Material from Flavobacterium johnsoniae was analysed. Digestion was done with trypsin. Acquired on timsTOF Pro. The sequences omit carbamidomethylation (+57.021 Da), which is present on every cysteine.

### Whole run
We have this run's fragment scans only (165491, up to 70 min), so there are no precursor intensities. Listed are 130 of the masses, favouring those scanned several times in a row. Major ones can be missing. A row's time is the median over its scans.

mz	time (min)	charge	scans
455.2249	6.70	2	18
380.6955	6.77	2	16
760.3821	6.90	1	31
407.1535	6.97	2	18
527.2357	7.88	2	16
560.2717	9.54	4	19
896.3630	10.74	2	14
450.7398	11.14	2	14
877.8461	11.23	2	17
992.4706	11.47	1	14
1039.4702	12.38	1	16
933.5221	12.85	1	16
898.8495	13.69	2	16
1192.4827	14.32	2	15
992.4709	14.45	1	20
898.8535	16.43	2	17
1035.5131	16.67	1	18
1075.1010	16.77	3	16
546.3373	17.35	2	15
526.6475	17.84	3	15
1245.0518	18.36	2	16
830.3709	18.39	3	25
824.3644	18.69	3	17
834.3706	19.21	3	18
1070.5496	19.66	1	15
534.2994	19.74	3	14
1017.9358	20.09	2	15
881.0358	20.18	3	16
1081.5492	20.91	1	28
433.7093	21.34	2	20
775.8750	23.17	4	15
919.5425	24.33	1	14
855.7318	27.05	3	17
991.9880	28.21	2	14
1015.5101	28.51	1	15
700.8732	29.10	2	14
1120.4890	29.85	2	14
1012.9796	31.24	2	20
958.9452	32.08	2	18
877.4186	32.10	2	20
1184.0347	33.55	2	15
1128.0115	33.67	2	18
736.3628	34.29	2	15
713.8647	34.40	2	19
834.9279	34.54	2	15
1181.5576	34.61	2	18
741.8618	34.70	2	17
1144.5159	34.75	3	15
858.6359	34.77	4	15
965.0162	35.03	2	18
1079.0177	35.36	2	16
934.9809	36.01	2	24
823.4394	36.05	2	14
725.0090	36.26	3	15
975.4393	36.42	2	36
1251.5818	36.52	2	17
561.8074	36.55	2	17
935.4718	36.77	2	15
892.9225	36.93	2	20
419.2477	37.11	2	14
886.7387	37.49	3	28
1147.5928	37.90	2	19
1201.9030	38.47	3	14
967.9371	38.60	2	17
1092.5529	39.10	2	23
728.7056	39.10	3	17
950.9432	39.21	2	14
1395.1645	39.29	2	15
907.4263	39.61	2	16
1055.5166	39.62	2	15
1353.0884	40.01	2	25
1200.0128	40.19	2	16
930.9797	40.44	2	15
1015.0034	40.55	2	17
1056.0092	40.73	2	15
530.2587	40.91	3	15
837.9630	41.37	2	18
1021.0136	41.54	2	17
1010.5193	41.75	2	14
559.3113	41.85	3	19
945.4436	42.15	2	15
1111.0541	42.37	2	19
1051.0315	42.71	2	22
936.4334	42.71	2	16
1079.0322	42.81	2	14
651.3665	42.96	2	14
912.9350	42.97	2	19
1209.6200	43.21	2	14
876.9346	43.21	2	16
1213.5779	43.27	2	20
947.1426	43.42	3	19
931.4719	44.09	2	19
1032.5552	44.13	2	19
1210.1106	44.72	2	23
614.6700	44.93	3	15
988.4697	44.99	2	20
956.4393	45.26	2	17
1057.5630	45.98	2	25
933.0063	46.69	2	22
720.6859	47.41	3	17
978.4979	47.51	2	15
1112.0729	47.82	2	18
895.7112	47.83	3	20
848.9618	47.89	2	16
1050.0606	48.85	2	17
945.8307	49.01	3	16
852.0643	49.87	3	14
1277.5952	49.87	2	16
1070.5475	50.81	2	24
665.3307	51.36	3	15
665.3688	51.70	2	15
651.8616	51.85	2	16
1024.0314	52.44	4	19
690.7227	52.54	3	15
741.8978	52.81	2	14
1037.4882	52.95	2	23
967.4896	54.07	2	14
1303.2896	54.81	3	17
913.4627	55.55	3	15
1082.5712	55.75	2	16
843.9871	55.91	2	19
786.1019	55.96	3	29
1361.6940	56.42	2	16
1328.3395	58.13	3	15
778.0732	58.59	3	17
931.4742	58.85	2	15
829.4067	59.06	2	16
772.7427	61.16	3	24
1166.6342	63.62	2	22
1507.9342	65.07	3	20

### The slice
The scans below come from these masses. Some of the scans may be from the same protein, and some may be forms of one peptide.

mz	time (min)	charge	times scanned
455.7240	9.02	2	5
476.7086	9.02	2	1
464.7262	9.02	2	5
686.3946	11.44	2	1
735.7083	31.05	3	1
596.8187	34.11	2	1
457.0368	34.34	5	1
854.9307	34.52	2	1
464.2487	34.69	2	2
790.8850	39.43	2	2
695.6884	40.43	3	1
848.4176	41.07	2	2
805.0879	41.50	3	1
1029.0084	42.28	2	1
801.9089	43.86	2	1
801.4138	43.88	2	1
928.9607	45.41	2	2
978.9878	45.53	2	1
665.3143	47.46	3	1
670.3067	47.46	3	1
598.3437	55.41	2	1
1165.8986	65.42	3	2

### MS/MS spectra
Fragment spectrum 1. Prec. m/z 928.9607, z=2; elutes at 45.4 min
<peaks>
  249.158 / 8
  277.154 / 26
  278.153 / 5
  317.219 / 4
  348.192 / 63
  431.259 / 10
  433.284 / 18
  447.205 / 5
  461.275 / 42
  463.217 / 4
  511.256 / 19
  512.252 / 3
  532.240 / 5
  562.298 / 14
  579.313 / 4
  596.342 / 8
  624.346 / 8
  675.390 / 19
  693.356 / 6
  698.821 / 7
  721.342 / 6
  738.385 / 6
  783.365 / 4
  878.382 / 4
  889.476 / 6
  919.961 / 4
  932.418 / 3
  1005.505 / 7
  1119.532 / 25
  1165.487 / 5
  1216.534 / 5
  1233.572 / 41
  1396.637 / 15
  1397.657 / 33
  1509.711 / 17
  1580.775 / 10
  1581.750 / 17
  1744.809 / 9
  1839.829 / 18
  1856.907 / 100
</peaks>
Peak annotations:
| m/z | ion |
|---|---|
| 249.158 | a2 |
| 277.154 | b2 |
| 317.219 | y3 |
| 348.192 | b3 |
| 431.259 | y4 |
| 461.275 | b4 |
| 511.256 | internal YAIY |
| 562.298 | y5 |
| 596.342 | a5 |
| 624.346 | b5 |
| 675.390 | y6 |
| 698.821 | y12^2 |
| 721.342 | b6-NH3 |
| 738.385 | b6 |
| 889.476 | y8 |
| 919.961 | p-H2O^2 |
| 1119.532 | y10 |
| 1165.487 | b10-NH3 |
| 1216.534 | y11-NH3 |
| 1233.572 | y11 |
| 1396.637 | y12 |
| 1509.711 | y13 |
| 1580.775 | y14 |
| 1856.907 | p |
Leading candidate: IYAIYNDDDVLMNAVK
Confidence: 0.99
Close rivals: none close

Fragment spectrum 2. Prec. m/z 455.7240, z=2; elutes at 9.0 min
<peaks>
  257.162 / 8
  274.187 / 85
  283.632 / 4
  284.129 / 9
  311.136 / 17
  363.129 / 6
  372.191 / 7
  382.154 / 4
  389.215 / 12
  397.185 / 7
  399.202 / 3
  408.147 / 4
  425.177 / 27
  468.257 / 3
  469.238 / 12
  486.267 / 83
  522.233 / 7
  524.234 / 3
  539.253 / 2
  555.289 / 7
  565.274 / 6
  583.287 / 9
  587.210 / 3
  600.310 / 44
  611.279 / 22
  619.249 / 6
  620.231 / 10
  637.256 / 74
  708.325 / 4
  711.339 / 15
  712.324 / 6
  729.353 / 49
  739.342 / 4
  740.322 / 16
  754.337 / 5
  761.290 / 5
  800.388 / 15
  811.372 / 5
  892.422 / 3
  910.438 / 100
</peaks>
Peak annotations: nothing assigned
Leading candidate: no peptide assigned

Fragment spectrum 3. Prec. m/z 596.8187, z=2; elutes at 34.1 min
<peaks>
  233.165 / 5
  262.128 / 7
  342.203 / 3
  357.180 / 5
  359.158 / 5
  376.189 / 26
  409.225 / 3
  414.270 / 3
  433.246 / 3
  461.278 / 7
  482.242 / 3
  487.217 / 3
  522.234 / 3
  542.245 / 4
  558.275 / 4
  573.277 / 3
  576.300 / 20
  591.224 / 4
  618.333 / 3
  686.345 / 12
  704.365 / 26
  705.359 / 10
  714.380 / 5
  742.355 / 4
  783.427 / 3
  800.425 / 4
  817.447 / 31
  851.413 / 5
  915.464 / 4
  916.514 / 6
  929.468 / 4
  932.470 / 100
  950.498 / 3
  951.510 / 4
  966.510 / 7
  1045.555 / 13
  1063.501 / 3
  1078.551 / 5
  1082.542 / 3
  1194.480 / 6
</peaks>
Peak annotations:
| m/z | ion |
|---|---|
| 233.165 | a2 |
| 342.203 | internal LDL |
| 357.180 | internal DLQ |
| 359.158 | y3-NH3 |
| 376.189 | b3 |
| 409.225 | y7^2 |
| 576.300 | y5 |
| 686.345 | y6-H2O |
| 704.365 | y6 |
| 800.425 | b7-NH3 |
| 817.447 | b7 |
| 932.470 | y8 |
| 1045.555 | y9 |
Leading candidate: FLDLQTVNDK
Confidence: 0.99
Close rivals: none close

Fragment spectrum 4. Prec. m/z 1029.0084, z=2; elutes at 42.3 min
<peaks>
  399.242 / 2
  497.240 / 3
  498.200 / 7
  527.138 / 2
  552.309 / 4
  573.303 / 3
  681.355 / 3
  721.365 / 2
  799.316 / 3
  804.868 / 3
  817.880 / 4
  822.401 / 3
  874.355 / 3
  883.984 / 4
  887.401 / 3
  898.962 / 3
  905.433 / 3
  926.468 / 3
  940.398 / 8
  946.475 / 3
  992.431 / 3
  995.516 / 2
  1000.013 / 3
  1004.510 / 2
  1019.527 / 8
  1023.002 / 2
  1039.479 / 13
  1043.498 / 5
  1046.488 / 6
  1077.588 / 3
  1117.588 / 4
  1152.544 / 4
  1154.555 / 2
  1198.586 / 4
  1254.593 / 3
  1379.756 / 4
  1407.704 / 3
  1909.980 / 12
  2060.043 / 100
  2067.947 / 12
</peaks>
Peak annotations:
| m/z | ion |
|---|---|
| 498.200 | b5-H2O |
| 681.355 | y13-NH3^2 |
| 905.433 | b8 |
| 940.398 | y9 |
| 1039.479 | y10 |
| 1117.588 | b10 |
| 1152.544 | y11 |
Leading candidate: ANESNYILLVGSENGSSFR
Confidence: 0.60
Close rivals: none close

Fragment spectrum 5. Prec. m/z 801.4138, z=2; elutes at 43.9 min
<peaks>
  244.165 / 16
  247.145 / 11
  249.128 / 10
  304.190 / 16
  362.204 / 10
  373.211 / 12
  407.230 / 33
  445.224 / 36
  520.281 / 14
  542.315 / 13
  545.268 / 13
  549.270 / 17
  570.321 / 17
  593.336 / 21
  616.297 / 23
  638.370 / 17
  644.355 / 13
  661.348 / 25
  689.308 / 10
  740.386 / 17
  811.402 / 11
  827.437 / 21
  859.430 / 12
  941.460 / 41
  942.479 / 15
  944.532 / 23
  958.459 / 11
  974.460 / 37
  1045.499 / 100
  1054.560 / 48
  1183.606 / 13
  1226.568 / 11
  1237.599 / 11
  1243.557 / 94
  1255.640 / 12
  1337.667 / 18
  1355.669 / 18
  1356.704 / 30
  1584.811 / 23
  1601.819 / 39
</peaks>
Peak annotations:
| m/z | ion |
|---|---|
| 244.165 | y2 |
| 247.145 | b2 |
| 407.230 | y3 |
| 593.336 | y5 |
| 661.348 | b6 |
| 740.386 | y6 |
| 827.437 | y7 |
| 941.460 | y8 |
| 1054.560 | y9 |
| 1183.606 | y10 |
| 1237.599 | y11-NH3 |
| 1337.667 | y12-H2O |
| 1355.669 | y12 |
| 1601.819 | p |
Leading candidate: VFTAELNSFSVYPK
Confidence: 0.99
Close rivals: none close

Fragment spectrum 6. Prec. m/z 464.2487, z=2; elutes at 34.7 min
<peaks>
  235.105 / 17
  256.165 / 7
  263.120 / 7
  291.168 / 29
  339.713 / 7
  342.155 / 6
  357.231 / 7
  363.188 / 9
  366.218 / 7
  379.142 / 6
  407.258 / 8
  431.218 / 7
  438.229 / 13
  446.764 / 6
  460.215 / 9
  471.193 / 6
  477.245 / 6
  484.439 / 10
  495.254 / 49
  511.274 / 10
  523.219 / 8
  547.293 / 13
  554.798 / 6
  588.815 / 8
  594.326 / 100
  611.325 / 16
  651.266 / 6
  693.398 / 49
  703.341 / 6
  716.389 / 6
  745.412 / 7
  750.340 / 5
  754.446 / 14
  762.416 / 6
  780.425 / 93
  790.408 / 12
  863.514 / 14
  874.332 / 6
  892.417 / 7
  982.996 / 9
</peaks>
Peak annotations:
| m/z | ion |
|---|---|
| 235.105 | b2 |
| 256.165 | internal VVG |
| 291.168 | y3 |
| 438.229 | y4 |
| 477.245 | y5-H2O |
| 495.254 | y5 |
| 594.326 | y6 |
| 693.398 | y7 |
| 762.416 | y8-H2O |
| 780.425 | y8 |
Leading candidate: FSVVGFGSK
Confidence: 0.99
Close rivals: none close

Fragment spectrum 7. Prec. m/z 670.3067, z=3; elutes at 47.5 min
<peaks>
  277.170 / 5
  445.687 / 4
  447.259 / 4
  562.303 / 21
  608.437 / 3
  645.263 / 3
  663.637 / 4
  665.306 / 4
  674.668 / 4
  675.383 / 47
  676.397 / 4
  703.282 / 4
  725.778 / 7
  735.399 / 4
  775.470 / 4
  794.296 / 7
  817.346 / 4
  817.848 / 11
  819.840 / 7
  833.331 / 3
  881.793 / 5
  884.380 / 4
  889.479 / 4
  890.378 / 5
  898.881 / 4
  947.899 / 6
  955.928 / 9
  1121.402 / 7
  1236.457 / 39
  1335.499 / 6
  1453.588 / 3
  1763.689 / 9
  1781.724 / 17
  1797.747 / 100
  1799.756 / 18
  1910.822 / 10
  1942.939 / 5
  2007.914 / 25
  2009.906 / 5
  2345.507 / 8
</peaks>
Peak annotations:
| m/z | ion |
|---|---|
| 447.259 | b4 |
| 562.303 | y5 |
| 675.383 | y6 |
| 817.346 | y14^2 |
| 889.479 | y8 |
| 898.881 | y15^2 |
| 1763.689 | b15 |
Leading candidate: VIYAIYNDDDVLMNAVK and an iron(III) ion in place of three protons (+52.911 Da), position not fixed by the fragments
Confidence: 0.40
Close rivals: none close

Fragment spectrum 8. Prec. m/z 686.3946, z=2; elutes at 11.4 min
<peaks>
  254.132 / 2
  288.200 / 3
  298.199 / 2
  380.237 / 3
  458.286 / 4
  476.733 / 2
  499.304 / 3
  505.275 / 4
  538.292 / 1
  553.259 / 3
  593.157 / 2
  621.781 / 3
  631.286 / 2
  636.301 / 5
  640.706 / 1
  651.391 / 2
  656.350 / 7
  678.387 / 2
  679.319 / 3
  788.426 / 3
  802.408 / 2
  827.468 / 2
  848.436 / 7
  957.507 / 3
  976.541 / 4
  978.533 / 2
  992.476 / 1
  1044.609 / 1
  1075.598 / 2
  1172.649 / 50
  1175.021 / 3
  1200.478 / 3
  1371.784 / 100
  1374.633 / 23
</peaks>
Peak annotations:
| m/z | ion |
|---|---|
| 848.436 | y8 |
| 976.541 | y9 |
| 1075.598 | y10 |
| 1172.649 | y11 |
| 1371.784 | p |
Leading candidate: AKPVKTELSAEAK
Confidence: 0.80
Close rivals: none close

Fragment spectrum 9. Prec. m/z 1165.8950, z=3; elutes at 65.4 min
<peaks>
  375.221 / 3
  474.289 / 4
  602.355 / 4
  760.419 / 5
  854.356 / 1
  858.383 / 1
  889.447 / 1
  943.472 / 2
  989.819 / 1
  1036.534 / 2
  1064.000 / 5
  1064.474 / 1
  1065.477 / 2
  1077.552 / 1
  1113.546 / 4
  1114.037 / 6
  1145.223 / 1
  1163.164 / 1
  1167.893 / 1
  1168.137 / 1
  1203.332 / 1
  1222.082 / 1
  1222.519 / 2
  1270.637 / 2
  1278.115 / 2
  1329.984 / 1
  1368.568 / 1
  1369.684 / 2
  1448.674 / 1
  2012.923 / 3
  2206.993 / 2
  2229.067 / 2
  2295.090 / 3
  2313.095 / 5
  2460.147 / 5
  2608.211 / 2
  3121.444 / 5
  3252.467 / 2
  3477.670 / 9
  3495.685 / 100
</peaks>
Peak annotations:
| m/z | ion |
|---|---|
| 375.221 | y3 |
| 474.289 | y4 |
| 602.355 | y6 |
| 760.419 | y8 |
| 889.447 | y9 |
| 1036.534 | y10 |
| 1064.000 | b19^2 |
| 1113.546 | b20^2 |
| 1222.082 | b22-NH3^2 |
| 1270.637 | y12 |
| 1369.684 | y13 |
| 2295.090 | b21-H2O |
| 2313.095 | b21 |
| 2460.147 | b22 |
| 3121.444 | b29 |
| 3495.685 | p |
Leading candidate: TTDDHFLIEVAVNDNEAELVSFFEGTGAVEVK
Confidence: 0.90
Close rivals: none close

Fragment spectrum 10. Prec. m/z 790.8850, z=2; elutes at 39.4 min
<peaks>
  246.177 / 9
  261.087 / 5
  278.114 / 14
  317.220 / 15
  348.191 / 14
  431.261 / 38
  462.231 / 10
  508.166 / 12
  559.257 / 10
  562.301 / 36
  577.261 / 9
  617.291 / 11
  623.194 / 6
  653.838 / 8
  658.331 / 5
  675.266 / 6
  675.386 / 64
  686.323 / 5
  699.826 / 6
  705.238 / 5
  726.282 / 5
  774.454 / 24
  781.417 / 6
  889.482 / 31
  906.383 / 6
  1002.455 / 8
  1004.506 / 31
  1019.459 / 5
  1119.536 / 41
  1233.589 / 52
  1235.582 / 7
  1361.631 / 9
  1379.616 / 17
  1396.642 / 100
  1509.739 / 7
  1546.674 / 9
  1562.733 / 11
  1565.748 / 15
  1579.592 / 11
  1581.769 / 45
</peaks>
Against scan 1, the neutral mass is about 276.15 Da lighter. Shared peaks include that scan's y4, y5, y6, y8, y10, y11, y12 and y13. Shifted by that mass: scan 1's b5 to 348.191 (b3 here), b6 to 462.231 (b4 here).
Peak annotations:
| m/z | ion |
|---|---|
| 278.114 | internal YN |
| 317.220 | y3 |
| 348.191 | b3 |
| 431.261 | y4 |
| 462.231 | b4 |
| 508.166 | internal YNDD |
| 559.257 | b5-H2O |
| 562.301 | y5 |
| 577.261 | b5 |
| 617.291 | y11^2 |
| 675.266 | b6-NH3 |
| 675.386 | y6 |
| 774.454 | y7 |
| 889.482 | y8 |
| 906.383 | b8 |
| 1004.506 | y9 |
| 1019.459 | b9 |
| 1119.536 | y10 |
| 1233.589 | y11 |
| 1379.616 | y12-NH3 |
| 1396.642 | y12 |
| 1509.739 | y13 |
Leading candidate: AIYNDDDVLMNAVK
Confidence: 0.99
Close rivals: none close

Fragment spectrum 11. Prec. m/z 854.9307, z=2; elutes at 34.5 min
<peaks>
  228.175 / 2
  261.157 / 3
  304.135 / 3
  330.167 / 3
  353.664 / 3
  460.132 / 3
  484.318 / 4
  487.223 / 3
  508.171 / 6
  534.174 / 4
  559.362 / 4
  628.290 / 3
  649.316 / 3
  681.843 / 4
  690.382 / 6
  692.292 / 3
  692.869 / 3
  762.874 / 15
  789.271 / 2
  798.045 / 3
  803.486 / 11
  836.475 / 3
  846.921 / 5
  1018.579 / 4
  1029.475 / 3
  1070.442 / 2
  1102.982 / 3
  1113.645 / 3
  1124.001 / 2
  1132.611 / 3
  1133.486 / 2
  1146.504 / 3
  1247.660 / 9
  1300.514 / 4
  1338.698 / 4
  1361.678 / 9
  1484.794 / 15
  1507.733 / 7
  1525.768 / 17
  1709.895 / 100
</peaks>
Against scan 10, this peptide measures about 128.09 Da heavier. Moved by the same mass: that scan's y4 to 559.362 (y5 here), y6 to 803.486 (y7 here), y9 to 1132.611 (y10 here), y11 to 1361.678 (y12 here).
Peak annotations:
| m/z | ion |
|---|---|
| 559.362 | y5 |
| 692.292 | b6 |
| 762.874 | y13^2 |
| 803.486 | y7 |
| 1132.611 | y10 |
| 1133.486 | b10-NH3 |
| 1361.678 | y12 |
| 1507.733 | y13-NH3 |
Leading candidate: AIYNDDDVLMNAVKK
Confidence: 0.90
Close rivals: none close

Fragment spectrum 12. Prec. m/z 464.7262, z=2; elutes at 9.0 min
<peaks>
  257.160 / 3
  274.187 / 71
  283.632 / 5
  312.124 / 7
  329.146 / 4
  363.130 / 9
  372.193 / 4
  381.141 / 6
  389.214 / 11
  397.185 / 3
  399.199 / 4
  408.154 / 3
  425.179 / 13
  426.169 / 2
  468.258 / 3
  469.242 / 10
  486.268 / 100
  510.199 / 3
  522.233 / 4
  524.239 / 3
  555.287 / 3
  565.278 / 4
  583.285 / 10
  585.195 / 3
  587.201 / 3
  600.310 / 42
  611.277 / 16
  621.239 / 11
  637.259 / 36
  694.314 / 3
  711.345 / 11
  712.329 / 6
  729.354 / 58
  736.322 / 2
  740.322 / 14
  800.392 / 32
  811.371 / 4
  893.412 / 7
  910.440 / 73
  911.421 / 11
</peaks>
Peak annotations:
| m/z | ion |
|---|---|
| 257.160 | y2-NH3 |
| 274.187 | y2 |
| 329.146 | b3 |
| 389.214 | y3 |
| 425.179 | b4-H2O |
| 468.258 | y4-H2O |
| 469.242 | y4-NH3 |
| 486.268 | y4 |
| 522.233 | b5-H2O |
| 583.285 | y5-NH3 |
| 600.310 | y5 |
| 637.259 | b6-H2O |
| 711.345 | y6-H2O |
| 712.329 | y6-NH3 |
| 729.354 | y6 |
| 736.322 | b7-H2O |
| 800.392 | y7 |
Leading candidate: QAENPDVR
Confidence: 0.99
Close rivals: none close

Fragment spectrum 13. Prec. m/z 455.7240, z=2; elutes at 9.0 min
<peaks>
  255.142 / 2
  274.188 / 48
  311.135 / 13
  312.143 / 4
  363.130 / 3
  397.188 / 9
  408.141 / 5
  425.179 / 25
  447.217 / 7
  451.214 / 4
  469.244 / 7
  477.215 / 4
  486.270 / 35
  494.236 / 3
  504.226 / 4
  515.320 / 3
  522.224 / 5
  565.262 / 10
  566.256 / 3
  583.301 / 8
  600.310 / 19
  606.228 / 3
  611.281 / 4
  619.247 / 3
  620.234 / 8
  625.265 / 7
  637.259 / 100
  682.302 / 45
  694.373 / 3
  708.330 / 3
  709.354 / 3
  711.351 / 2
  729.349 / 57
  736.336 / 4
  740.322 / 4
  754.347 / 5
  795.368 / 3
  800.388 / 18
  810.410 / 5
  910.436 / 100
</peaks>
Peak annotations: nothing assigned
Leading candidate: unassigned

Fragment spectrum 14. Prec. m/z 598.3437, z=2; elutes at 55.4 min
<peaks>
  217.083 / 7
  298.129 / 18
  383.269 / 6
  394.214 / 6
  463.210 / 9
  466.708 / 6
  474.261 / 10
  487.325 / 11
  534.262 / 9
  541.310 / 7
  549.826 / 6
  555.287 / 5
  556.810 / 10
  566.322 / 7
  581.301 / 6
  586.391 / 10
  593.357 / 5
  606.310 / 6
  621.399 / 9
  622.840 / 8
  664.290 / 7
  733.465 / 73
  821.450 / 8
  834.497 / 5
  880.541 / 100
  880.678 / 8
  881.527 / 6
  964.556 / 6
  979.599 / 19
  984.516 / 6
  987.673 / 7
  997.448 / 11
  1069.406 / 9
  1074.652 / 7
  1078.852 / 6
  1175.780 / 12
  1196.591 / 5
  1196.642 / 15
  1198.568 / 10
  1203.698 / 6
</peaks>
Peak annotations:
| m/z | ion |
|---|---|
| 217.083 | b2 |
| 394.214 | internal VFF |
| 463.210 | b4 |
| 487.325 | y4 |
| 586.391 | y5 |
| 733.465 | y6 |
| 880.541 | y7 |
| 979.599 | y8 |
Leading candidate: DTVFFVNLLK
Confidence: 0.99
Close rivals: none close

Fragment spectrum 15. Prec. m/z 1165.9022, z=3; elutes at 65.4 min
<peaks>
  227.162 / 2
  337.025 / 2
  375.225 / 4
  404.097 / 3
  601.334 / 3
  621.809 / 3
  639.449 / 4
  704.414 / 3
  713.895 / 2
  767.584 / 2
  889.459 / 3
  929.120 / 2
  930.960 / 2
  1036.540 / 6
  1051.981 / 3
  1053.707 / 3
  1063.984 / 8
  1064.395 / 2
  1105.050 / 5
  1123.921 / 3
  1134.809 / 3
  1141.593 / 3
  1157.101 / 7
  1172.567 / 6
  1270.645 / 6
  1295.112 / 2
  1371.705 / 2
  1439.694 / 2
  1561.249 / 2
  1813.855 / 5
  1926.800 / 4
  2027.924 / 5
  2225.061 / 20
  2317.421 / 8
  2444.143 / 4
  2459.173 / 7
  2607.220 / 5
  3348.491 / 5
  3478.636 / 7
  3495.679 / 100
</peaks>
The same precursor as scan 9 and at about the same time. The peaks in common include that scan's b19^2, y3, y9, y10 and y12.
Peak annotations:
| m/z | ion |
|---|---|
| 375.225 | y3 |
| 621.809 | b11^2 |
| 889.459 | y9 |
| 1036.540 | y10 |
| 1063.984 | b19^2 |
| 1270.645 | y12 |
| 1295.112 | b23-H2O^2 |
| 1561.249 | b29^2 |
| 1813.855 | b16 |
| 2607.220 | b23 |
Leading candidate: TTDDHFLIEVAVNDNEAELVSFFEGTGAVEVK
Confidence: 0.60
Close rivals: none close

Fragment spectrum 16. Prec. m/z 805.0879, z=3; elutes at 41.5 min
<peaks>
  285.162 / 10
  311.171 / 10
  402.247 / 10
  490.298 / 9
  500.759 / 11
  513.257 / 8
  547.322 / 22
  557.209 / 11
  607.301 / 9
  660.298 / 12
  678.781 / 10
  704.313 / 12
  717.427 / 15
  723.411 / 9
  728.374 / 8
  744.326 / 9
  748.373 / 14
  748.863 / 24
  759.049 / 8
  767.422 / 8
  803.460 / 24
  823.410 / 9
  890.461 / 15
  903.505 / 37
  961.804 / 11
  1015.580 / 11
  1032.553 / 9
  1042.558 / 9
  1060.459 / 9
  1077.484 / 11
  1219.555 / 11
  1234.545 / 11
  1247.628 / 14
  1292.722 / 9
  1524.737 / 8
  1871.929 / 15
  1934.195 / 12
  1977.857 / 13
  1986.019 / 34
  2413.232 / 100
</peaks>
Peak annotations:
| m/z | ion |
|---|---|
| 402.247 | y7^2 |
| 1042.558 | y18^2 |
| 1247.628 | y11 |
| 1524.737 | y13 |
| 1871.929 | y16 |
Leading candidate: SNKVIYAIYNDDDVLMNAVKK
Confidence: 0.90
Close rivals: none close
Probable co-eluting peptide: EM[Oxidation]IWQGEGLGTLTR (2+, m/z 803.90): y4 490.298, y5 547.322, b5 704.313, y7 717.427

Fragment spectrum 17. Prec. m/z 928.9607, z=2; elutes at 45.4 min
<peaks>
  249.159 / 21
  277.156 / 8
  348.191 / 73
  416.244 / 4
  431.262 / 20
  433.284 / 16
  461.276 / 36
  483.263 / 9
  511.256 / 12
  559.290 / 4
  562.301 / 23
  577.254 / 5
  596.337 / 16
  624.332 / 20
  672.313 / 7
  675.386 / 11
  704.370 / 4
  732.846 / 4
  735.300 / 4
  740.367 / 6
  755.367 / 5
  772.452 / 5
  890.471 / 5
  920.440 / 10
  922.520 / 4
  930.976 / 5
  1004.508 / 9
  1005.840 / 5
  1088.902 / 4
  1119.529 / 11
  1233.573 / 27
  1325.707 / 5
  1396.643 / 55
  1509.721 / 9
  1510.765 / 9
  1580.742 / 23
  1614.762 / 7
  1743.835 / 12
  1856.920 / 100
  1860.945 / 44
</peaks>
Same precursor as scan 1 and at about the same time. Shared peaks include scan 1's y4, y5, y6, y10, y11, y12, y13 and y14.
Peak annotations:
| m/z | ion |
|---|---|
| 249.159 | a2 |
| 277.156 | b2 |
| 348.191 | b3 |
| 431.262 | y4 |
| 433.284 | a4 |
| 461.276 | b4 |
| 511.256 | internal YAIY |
| 562.301 | y5 |
| 624.332 | b5 |
| 675.386 | y6 |
| 755.367 | y13^2 |
| 920.440 | p-NH3^2 |
| 1004.508 | y9 |
| 1119.529 | y10 |
| 1233.573 | y11 |
| 1396.643 | y12 |
| 1509.721 | y13 |
| 1580.742 | y14 |
| 1743.835 | y15 |
| 1856.920 | p |
Leading candidate: IYAIYNDDDVLMNAVK
Confidence: 0.99
Close rivals: none close

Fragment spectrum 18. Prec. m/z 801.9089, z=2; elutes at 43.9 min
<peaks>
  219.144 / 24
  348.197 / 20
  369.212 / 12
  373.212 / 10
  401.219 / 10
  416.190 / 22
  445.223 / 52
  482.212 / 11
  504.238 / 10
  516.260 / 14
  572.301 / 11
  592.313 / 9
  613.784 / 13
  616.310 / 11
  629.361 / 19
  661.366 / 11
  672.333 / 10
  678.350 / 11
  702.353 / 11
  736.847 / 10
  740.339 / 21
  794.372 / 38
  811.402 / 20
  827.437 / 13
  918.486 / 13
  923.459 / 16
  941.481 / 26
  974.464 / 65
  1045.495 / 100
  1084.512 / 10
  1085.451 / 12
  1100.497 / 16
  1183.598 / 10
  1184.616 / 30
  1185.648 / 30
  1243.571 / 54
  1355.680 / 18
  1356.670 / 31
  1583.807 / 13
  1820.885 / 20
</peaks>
Peak annotations:
| m/z | ion |
|---|---|
| 348.197 | b3 |
| 401.219 | b4-H2O |
| 592.313 | y10^2 |
| 661.366 | b6 |
| 678.350 | y12^2 |
| 827.437 | y7 |
| 923.459 | y8-H2O |
| 941.481 | y8 |
| 1183.598 | y10 |
| 1355.680 | y12 |
Leading candidate: VFTAELNSFSVYPK via the M+1 peak
Confidence: 0.70
Close rivals: none close

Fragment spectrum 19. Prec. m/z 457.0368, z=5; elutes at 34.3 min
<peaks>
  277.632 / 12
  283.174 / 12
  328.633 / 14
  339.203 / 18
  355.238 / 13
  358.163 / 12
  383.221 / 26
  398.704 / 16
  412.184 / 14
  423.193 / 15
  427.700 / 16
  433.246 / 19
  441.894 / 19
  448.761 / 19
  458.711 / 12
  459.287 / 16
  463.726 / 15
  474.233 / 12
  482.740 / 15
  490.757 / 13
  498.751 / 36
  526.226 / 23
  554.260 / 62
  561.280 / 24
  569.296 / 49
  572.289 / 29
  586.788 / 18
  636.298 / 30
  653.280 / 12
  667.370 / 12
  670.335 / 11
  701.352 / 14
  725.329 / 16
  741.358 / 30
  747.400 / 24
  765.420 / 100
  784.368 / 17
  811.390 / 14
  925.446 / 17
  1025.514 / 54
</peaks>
Peak annotations:
| m/z | ion |
|---|---|
| 277.632 | b5^2 |
| 358.163 | internal EEV |
| 383.221 | y7^2 |
| 398.704 | b7^2 |
| 412.184 | internal HHH |
| 554.260 | b5 |
| 569.296 | y5 |
| 747.400 | y7-H2O |
| 765.420 | y7 |
| 925.446 | b8 |
Leading candidate: AAHHHIEEVFTPFPVHGLDK
Confidence: 0.90
Close rivals: none close

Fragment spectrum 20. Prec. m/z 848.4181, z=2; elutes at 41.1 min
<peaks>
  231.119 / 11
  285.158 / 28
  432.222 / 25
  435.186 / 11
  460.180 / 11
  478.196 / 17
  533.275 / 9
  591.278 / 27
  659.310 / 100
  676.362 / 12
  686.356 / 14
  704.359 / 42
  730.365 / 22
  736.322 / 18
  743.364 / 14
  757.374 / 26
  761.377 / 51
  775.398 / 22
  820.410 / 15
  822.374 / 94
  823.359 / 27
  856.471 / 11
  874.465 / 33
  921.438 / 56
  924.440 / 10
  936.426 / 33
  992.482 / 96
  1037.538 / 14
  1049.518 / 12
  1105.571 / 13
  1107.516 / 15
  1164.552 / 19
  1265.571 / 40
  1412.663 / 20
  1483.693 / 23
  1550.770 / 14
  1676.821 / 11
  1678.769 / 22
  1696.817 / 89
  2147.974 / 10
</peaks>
Peak annotations:
| m/z | ion |
|---|---|
| 460.180 | b5-H2O |
| 478.196 | b5 |
| 591.278 | b6 |
| 659.310 | y6 |
| 676.362 | a7 |
| 686.356 | b7-H2O |
| 704.359 | b7 |
| 730.365 | y14-H2O^2 |
| 775.398 | b8 |
| 822.374 | y7 |
| 874.465 | b9 |
| 921.438 | y8 |
| 992.482 | y9 |
| 1037.538 | b10 |
| 1105.571 | y10 |
Leading candidate: FASGDLLAVYPANDSR
Confidence: 0.90
Close rivals: none close
Probable co-eluting peptide: NVAFTDILSDGSSENK (2+, m/z 848.90): b3 285.158, b4 432.222, b5 533.275, y9 936.426, y10 1049.518, y13 1412.663, y14 1483.693

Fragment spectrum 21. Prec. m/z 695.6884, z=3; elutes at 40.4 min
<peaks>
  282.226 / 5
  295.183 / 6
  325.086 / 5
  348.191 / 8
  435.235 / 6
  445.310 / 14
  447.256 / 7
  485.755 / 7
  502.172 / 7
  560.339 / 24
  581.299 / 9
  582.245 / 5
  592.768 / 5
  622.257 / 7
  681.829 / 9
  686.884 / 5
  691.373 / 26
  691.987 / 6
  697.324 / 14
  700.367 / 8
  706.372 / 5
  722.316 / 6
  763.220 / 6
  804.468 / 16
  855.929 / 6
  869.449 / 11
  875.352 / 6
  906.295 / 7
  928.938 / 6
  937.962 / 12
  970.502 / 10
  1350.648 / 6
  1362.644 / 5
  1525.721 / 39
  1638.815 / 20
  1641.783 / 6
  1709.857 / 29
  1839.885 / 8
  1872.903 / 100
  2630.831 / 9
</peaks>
Peak annotations:
| m/z | ion |
|---|---|
| 348.191 | internal IYA |
| 445.310 | y4 |
| 447.256 | b4 |
| 560.339 | b5 |
| 681.829 | y12^2 |
| 691.373 | y6 |
| 804.468 | y7 |
| 1362.644 | y12 |
| 1525.721 | b13 |
| 1638.815 | y14 |
| 1709.857 | y15 |
| 1872.903 | y16 |
Leading candidate: VIYAIYNDDDVLMN[Deamidated]AVKK
Confidence: 0.98
Close rivals: none close

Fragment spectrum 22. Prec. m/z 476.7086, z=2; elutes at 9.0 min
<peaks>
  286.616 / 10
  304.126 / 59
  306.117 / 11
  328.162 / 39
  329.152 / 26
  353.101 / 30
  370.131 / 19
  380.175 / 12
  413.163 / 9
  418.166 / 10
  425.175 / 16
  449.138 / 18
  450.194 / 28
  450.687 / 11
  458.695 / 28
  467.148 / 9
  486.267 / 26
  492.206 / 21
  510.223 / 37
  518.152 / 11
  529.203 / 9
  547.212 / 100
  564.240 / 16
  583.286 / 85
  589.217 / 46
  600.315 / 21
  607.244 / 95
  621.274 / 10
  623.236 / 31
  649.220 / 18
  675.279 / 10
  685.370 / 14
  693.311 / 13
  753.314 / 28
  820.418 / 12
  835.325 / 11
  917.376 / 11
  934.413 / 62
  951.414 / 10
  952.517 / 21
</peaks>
Peak annotations:
| m/z | ion |
|---|---|
| 353.101 | b3 |
| 449.138 | b4-H2O |
| 467.148 | b4 |
| 486.267 | y4 |
| 583.286 | y5-NH3 |
| 600.315 | y5 |
| 753.314 | y6 |
Leading candidate: QAENPDVR, carrying an aluminium ion in place of three protons (+23.958 Da) at an undetermined site
Confidence: 0.40
Close rivals: none close

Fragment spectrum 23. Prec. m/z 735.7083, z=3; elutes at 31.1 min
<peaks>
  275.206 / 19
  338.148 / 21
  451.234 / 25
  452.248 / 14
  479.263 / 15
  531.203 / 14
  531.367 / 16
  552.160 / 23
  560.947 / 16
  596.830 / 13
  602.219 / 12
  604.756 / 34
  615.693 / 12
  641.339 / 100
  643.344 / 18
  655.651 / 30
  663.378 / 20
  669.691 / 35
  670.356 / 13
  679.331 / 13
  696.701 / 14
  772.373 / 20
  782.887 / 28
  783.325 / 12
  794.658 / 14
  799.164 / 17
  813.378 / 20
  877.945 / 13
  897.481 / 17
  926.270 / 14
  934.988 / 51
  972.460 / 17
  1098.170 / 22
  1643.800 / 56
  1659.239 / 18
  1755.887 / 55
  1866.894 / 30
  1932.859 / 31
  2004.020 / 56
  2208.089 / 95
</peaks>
Peak annotations:
| m/z | ion |
|---|---|
| 338.148 | b3 |
| 451.234 | b4 |
| 641.339 | y6 |
| 663.378 | b6 |
| 782.887 | b15^2 |
| 813.378 | y8 |
| 877.945 | y17^2 |
| 897.481 | b8 |
| 1643.800 | b16-H2O |
Leading candidate: AEHIIVFSSTHGLGDPPSNAR
Confidence: 0.90
Close rivals: none close

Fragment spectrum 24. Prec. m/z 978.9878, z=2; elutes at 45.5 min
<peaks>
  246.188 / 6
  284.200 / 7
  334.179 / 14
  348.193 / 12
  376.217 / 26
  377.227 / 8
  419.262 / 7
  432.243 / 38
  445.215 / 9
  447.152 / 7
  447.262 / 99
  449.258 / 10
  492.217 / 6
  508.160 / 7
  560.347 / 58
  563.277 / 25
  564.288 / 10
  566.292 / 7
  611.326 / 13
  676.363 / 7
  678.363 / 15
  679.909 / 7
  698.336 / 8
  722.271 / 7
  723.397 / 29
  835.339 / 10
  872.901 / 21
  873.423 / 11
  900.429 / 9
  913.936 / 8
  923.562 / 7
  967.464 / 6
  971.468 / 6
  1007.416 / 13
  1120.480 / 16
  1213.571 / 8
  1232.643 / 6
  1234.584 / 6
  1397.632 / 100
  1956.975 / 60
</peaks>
Against scan 21, this peptide measures about 128.08 Da lighter. Recurring here: scan 21's b4 and b5. Shifted by that mass: that scan's y6 to 563.277 (y5 here), y12 to 1234.584 (y11 here).
Peak annotations:
| m/z | ion |
|---|---|
| 376.217 | b3 |
| 419.262 | a4 |
| 432.243 | y4 |
| 447.262 | b4 |
| 508.160 | internal YNDD |
| 560.347 | b5 |
| 563.277 | y5 |
| 676.363 | y6 |
| 723.397 | b6 |
| 872.901 | y15^2 |
| 873.423 | y8-NH3 |
| 1234.584 | y11 |
| 1397.632 | y12 |
Leading candidate: VIYAIYNDDDVLMN[Deamidated]AVK
Confidence: 0.55
Close rivals: none close

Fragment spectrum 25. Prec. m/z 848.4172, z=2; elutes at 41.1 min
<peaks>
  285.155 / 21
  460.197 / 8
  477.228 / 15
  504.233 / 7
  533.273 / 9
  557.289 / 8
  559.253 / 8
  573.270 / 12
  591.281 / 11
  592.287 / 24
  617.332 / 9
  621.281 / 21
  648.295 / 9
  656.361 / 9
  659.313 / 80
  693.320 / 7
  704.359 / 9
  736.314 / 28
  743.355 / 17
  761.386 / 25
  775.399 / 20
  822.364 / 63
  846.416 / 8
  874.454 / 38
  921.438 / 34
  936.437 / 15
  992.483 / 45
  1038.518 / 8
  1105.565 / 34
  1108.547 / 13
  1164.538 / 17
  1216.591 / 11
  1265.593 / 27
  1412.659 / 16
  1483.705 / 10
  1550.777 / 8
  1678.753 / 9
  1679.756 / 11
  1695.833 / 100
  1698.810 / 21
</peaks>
Same precursor as scan 20 and at about the same time. Shared peaks include scan 20's b7, b8, b9, y6, y7, y8, y9 and y10.
Peak annotations:
| m/z | ion |
|---|---|
| 573.270 | b6-H2O |
| 591.281 | b6 |
| 659.313 | y6 |
| 704.359 | b7 |
| 775.399 | b8 |
| 822.364 | y7 |
| 874.454 | b9 |
| 921.438 | y8 |
| 992.483 | y9 |
| 1105.565 | y10 |
| 1695.833 | p |
Leading candidate: FASGDLLAVYPANDSR
Confidence: 0.90
Close rivals: none close
Probable co-eluting peptide: NVAFTDILSDGSSENK (2+, m/z 848.90): b3 285.155, y4 477.228, b5 533.273, y6 621.281, b6 648.295, y7 736.314, b7 761.386, y11 1164.538, y12 1265.593, y13 1412.659

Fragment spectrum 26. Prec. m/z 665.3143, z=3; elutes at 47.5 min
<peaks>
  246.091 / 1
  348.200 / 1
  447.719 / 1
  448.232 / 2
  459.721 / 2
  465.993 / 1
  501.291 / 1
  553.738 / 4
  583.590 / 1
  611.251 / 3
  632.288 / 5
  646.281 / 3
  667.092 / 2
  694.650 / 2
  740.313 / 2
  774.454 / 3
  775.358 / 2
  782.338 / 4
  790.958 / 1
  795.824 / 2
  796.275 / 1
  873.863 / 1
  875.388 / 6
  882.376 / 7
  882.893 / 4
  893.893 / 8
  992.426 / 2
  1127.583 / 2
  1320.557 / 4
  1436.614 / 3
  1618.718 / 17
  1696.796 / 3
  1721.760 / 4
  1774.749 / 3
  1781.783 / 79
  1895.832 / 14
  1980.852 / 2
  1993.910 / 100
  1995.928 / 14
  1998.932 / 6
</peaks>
Peak annotations: nothing assigned
Leading candidate: no confident match

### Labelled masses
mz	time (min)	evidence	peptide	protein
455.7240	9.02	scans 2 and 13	unknown	-
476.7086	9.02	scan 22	QAENPDVR + an aluminium ion in place of three protons (+23.958 Da) (site open) (only a guess)	Quinol:cytochrome c oxidoreductase membrane protein (A5FJF4), if the peptide is right
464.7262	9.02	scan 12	QAENPDVR	Quinol:cytochrome c oxidoreductase membrane protein (A5FJF4)
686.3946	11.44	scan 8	AKPVKTELSAEAK (uncertain)	Flavodoxin/nitric oxide synthase (A5FCJ8), if the peptide is right
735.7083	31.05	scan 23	AEHIIVFSSTHGLGDPPSNAR	Flavodoxin/nitric oxide synthase (A5FCJ8)
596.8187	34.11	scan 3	FLDLQTVNDK	Flavodoxin/nitric oxide synthase (A5FCJ8)
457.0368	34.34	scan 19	AAHHHIEEVFTPFPVHGLDK	Quinol:cytochrome c oxidoreductase membrane protein (A5FJF4)
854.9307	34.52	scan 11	AIYNDDDVLMNAVKK	Quinol:cytochrome c oxidoreductase membrane protein (A5FJF4)
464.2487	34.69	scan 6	FSVVGFGSK	Flavodoxin/nitric oxide synthase (A5FCJ8)
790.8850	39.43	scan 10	AIYNDDDVLMNAVK	Quinol:cytochrome c oxidoreductase membrane protein (A5FJF4)
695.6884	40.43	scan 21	VIYAIYNDDDVLMN[Deamidated]AVKK	Quinol:cytochrome c oxidoreductase membrane protein (A5FJF4)
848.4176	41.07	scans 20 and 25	FASGDLLAVYPANDSR	Flavodoxin/nitric oxide synthase (A5FCJ8)
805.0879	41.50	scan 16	SNKVIYAIYNDDDVLMNAVKK	Quinol:cytochrome c oxidoreductase membrane protein (A5FJF4)
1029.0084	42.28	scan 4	ANESNYILLVGSENGSSFR (uncertain)	Flavodoxin/nitric oxide synthase (A5FCJ8), if the peptide is right
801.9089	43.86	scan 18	VFTAELNSFSVYPK via the M+1 peak (uncertain)	Flavodoxin/nitric oxide synthase (A5FCJ8), if the peptide is right
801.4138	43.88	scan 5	VFTAELNSFSVYPK	Flavodoxin/nitric oxide synthase (A5FCJ8)
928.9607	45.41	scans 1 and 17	IYAIYNDDDVLMNAVK	Quinol:cytochrome c oxidoreductase membrane protein (A5FJF4)
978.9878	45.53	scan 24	VIYAIYNDDDVLMN[Deamidated]AVK (uncertain)	Quinol:cytochrome c oxidoreductase membrane protein (A5FJF4), if the peptide is right
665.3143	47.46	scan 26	unknown	-
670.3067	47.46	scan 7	VIYAIYNDDDVLMNAVK and an iron(III) ion in place of three protons (+52.911 Da), position not fixed by the fragments (only a guess)	Quinol:cytochrome c oxidoreductase membrane protein (A5FJF4), if the peptide is right
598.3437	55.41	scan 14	DTVFFVNLLK	Flavodoxin/nitric oxide synthase (A5FCJ8)
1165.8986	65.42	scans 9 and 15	TTDDHFLIEVAVNDNEAELVSFFEGTGAVEVK	Quinol:cytochrome c oxidoreductase membrane protein (A5FJF4)

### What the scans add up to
- Scans 1, 9, 10, 11, 12, 16, 17, 19 and 21: 8 peptides of Quinol:cytochrome c oxidoreductase membrane protein (Fjoh_1637, A5FJF4). These scans cover residues 2-22, 25-44 and 130-169 of its 174 residues. Scans 7, 15, 22 and 24 may belong here too.
- Scans 3, 5, 6, 14, 20, 23 and 25: 6 peptides of Flavodoxin/nitric oxide synthase (Fjoh_4069, A5FCJ8). These scans cover residues 365-399, 416-424, 449-458, 522-537 and 671-680 of its 727 residues. Scans 4, 8 and 18 may belong here too.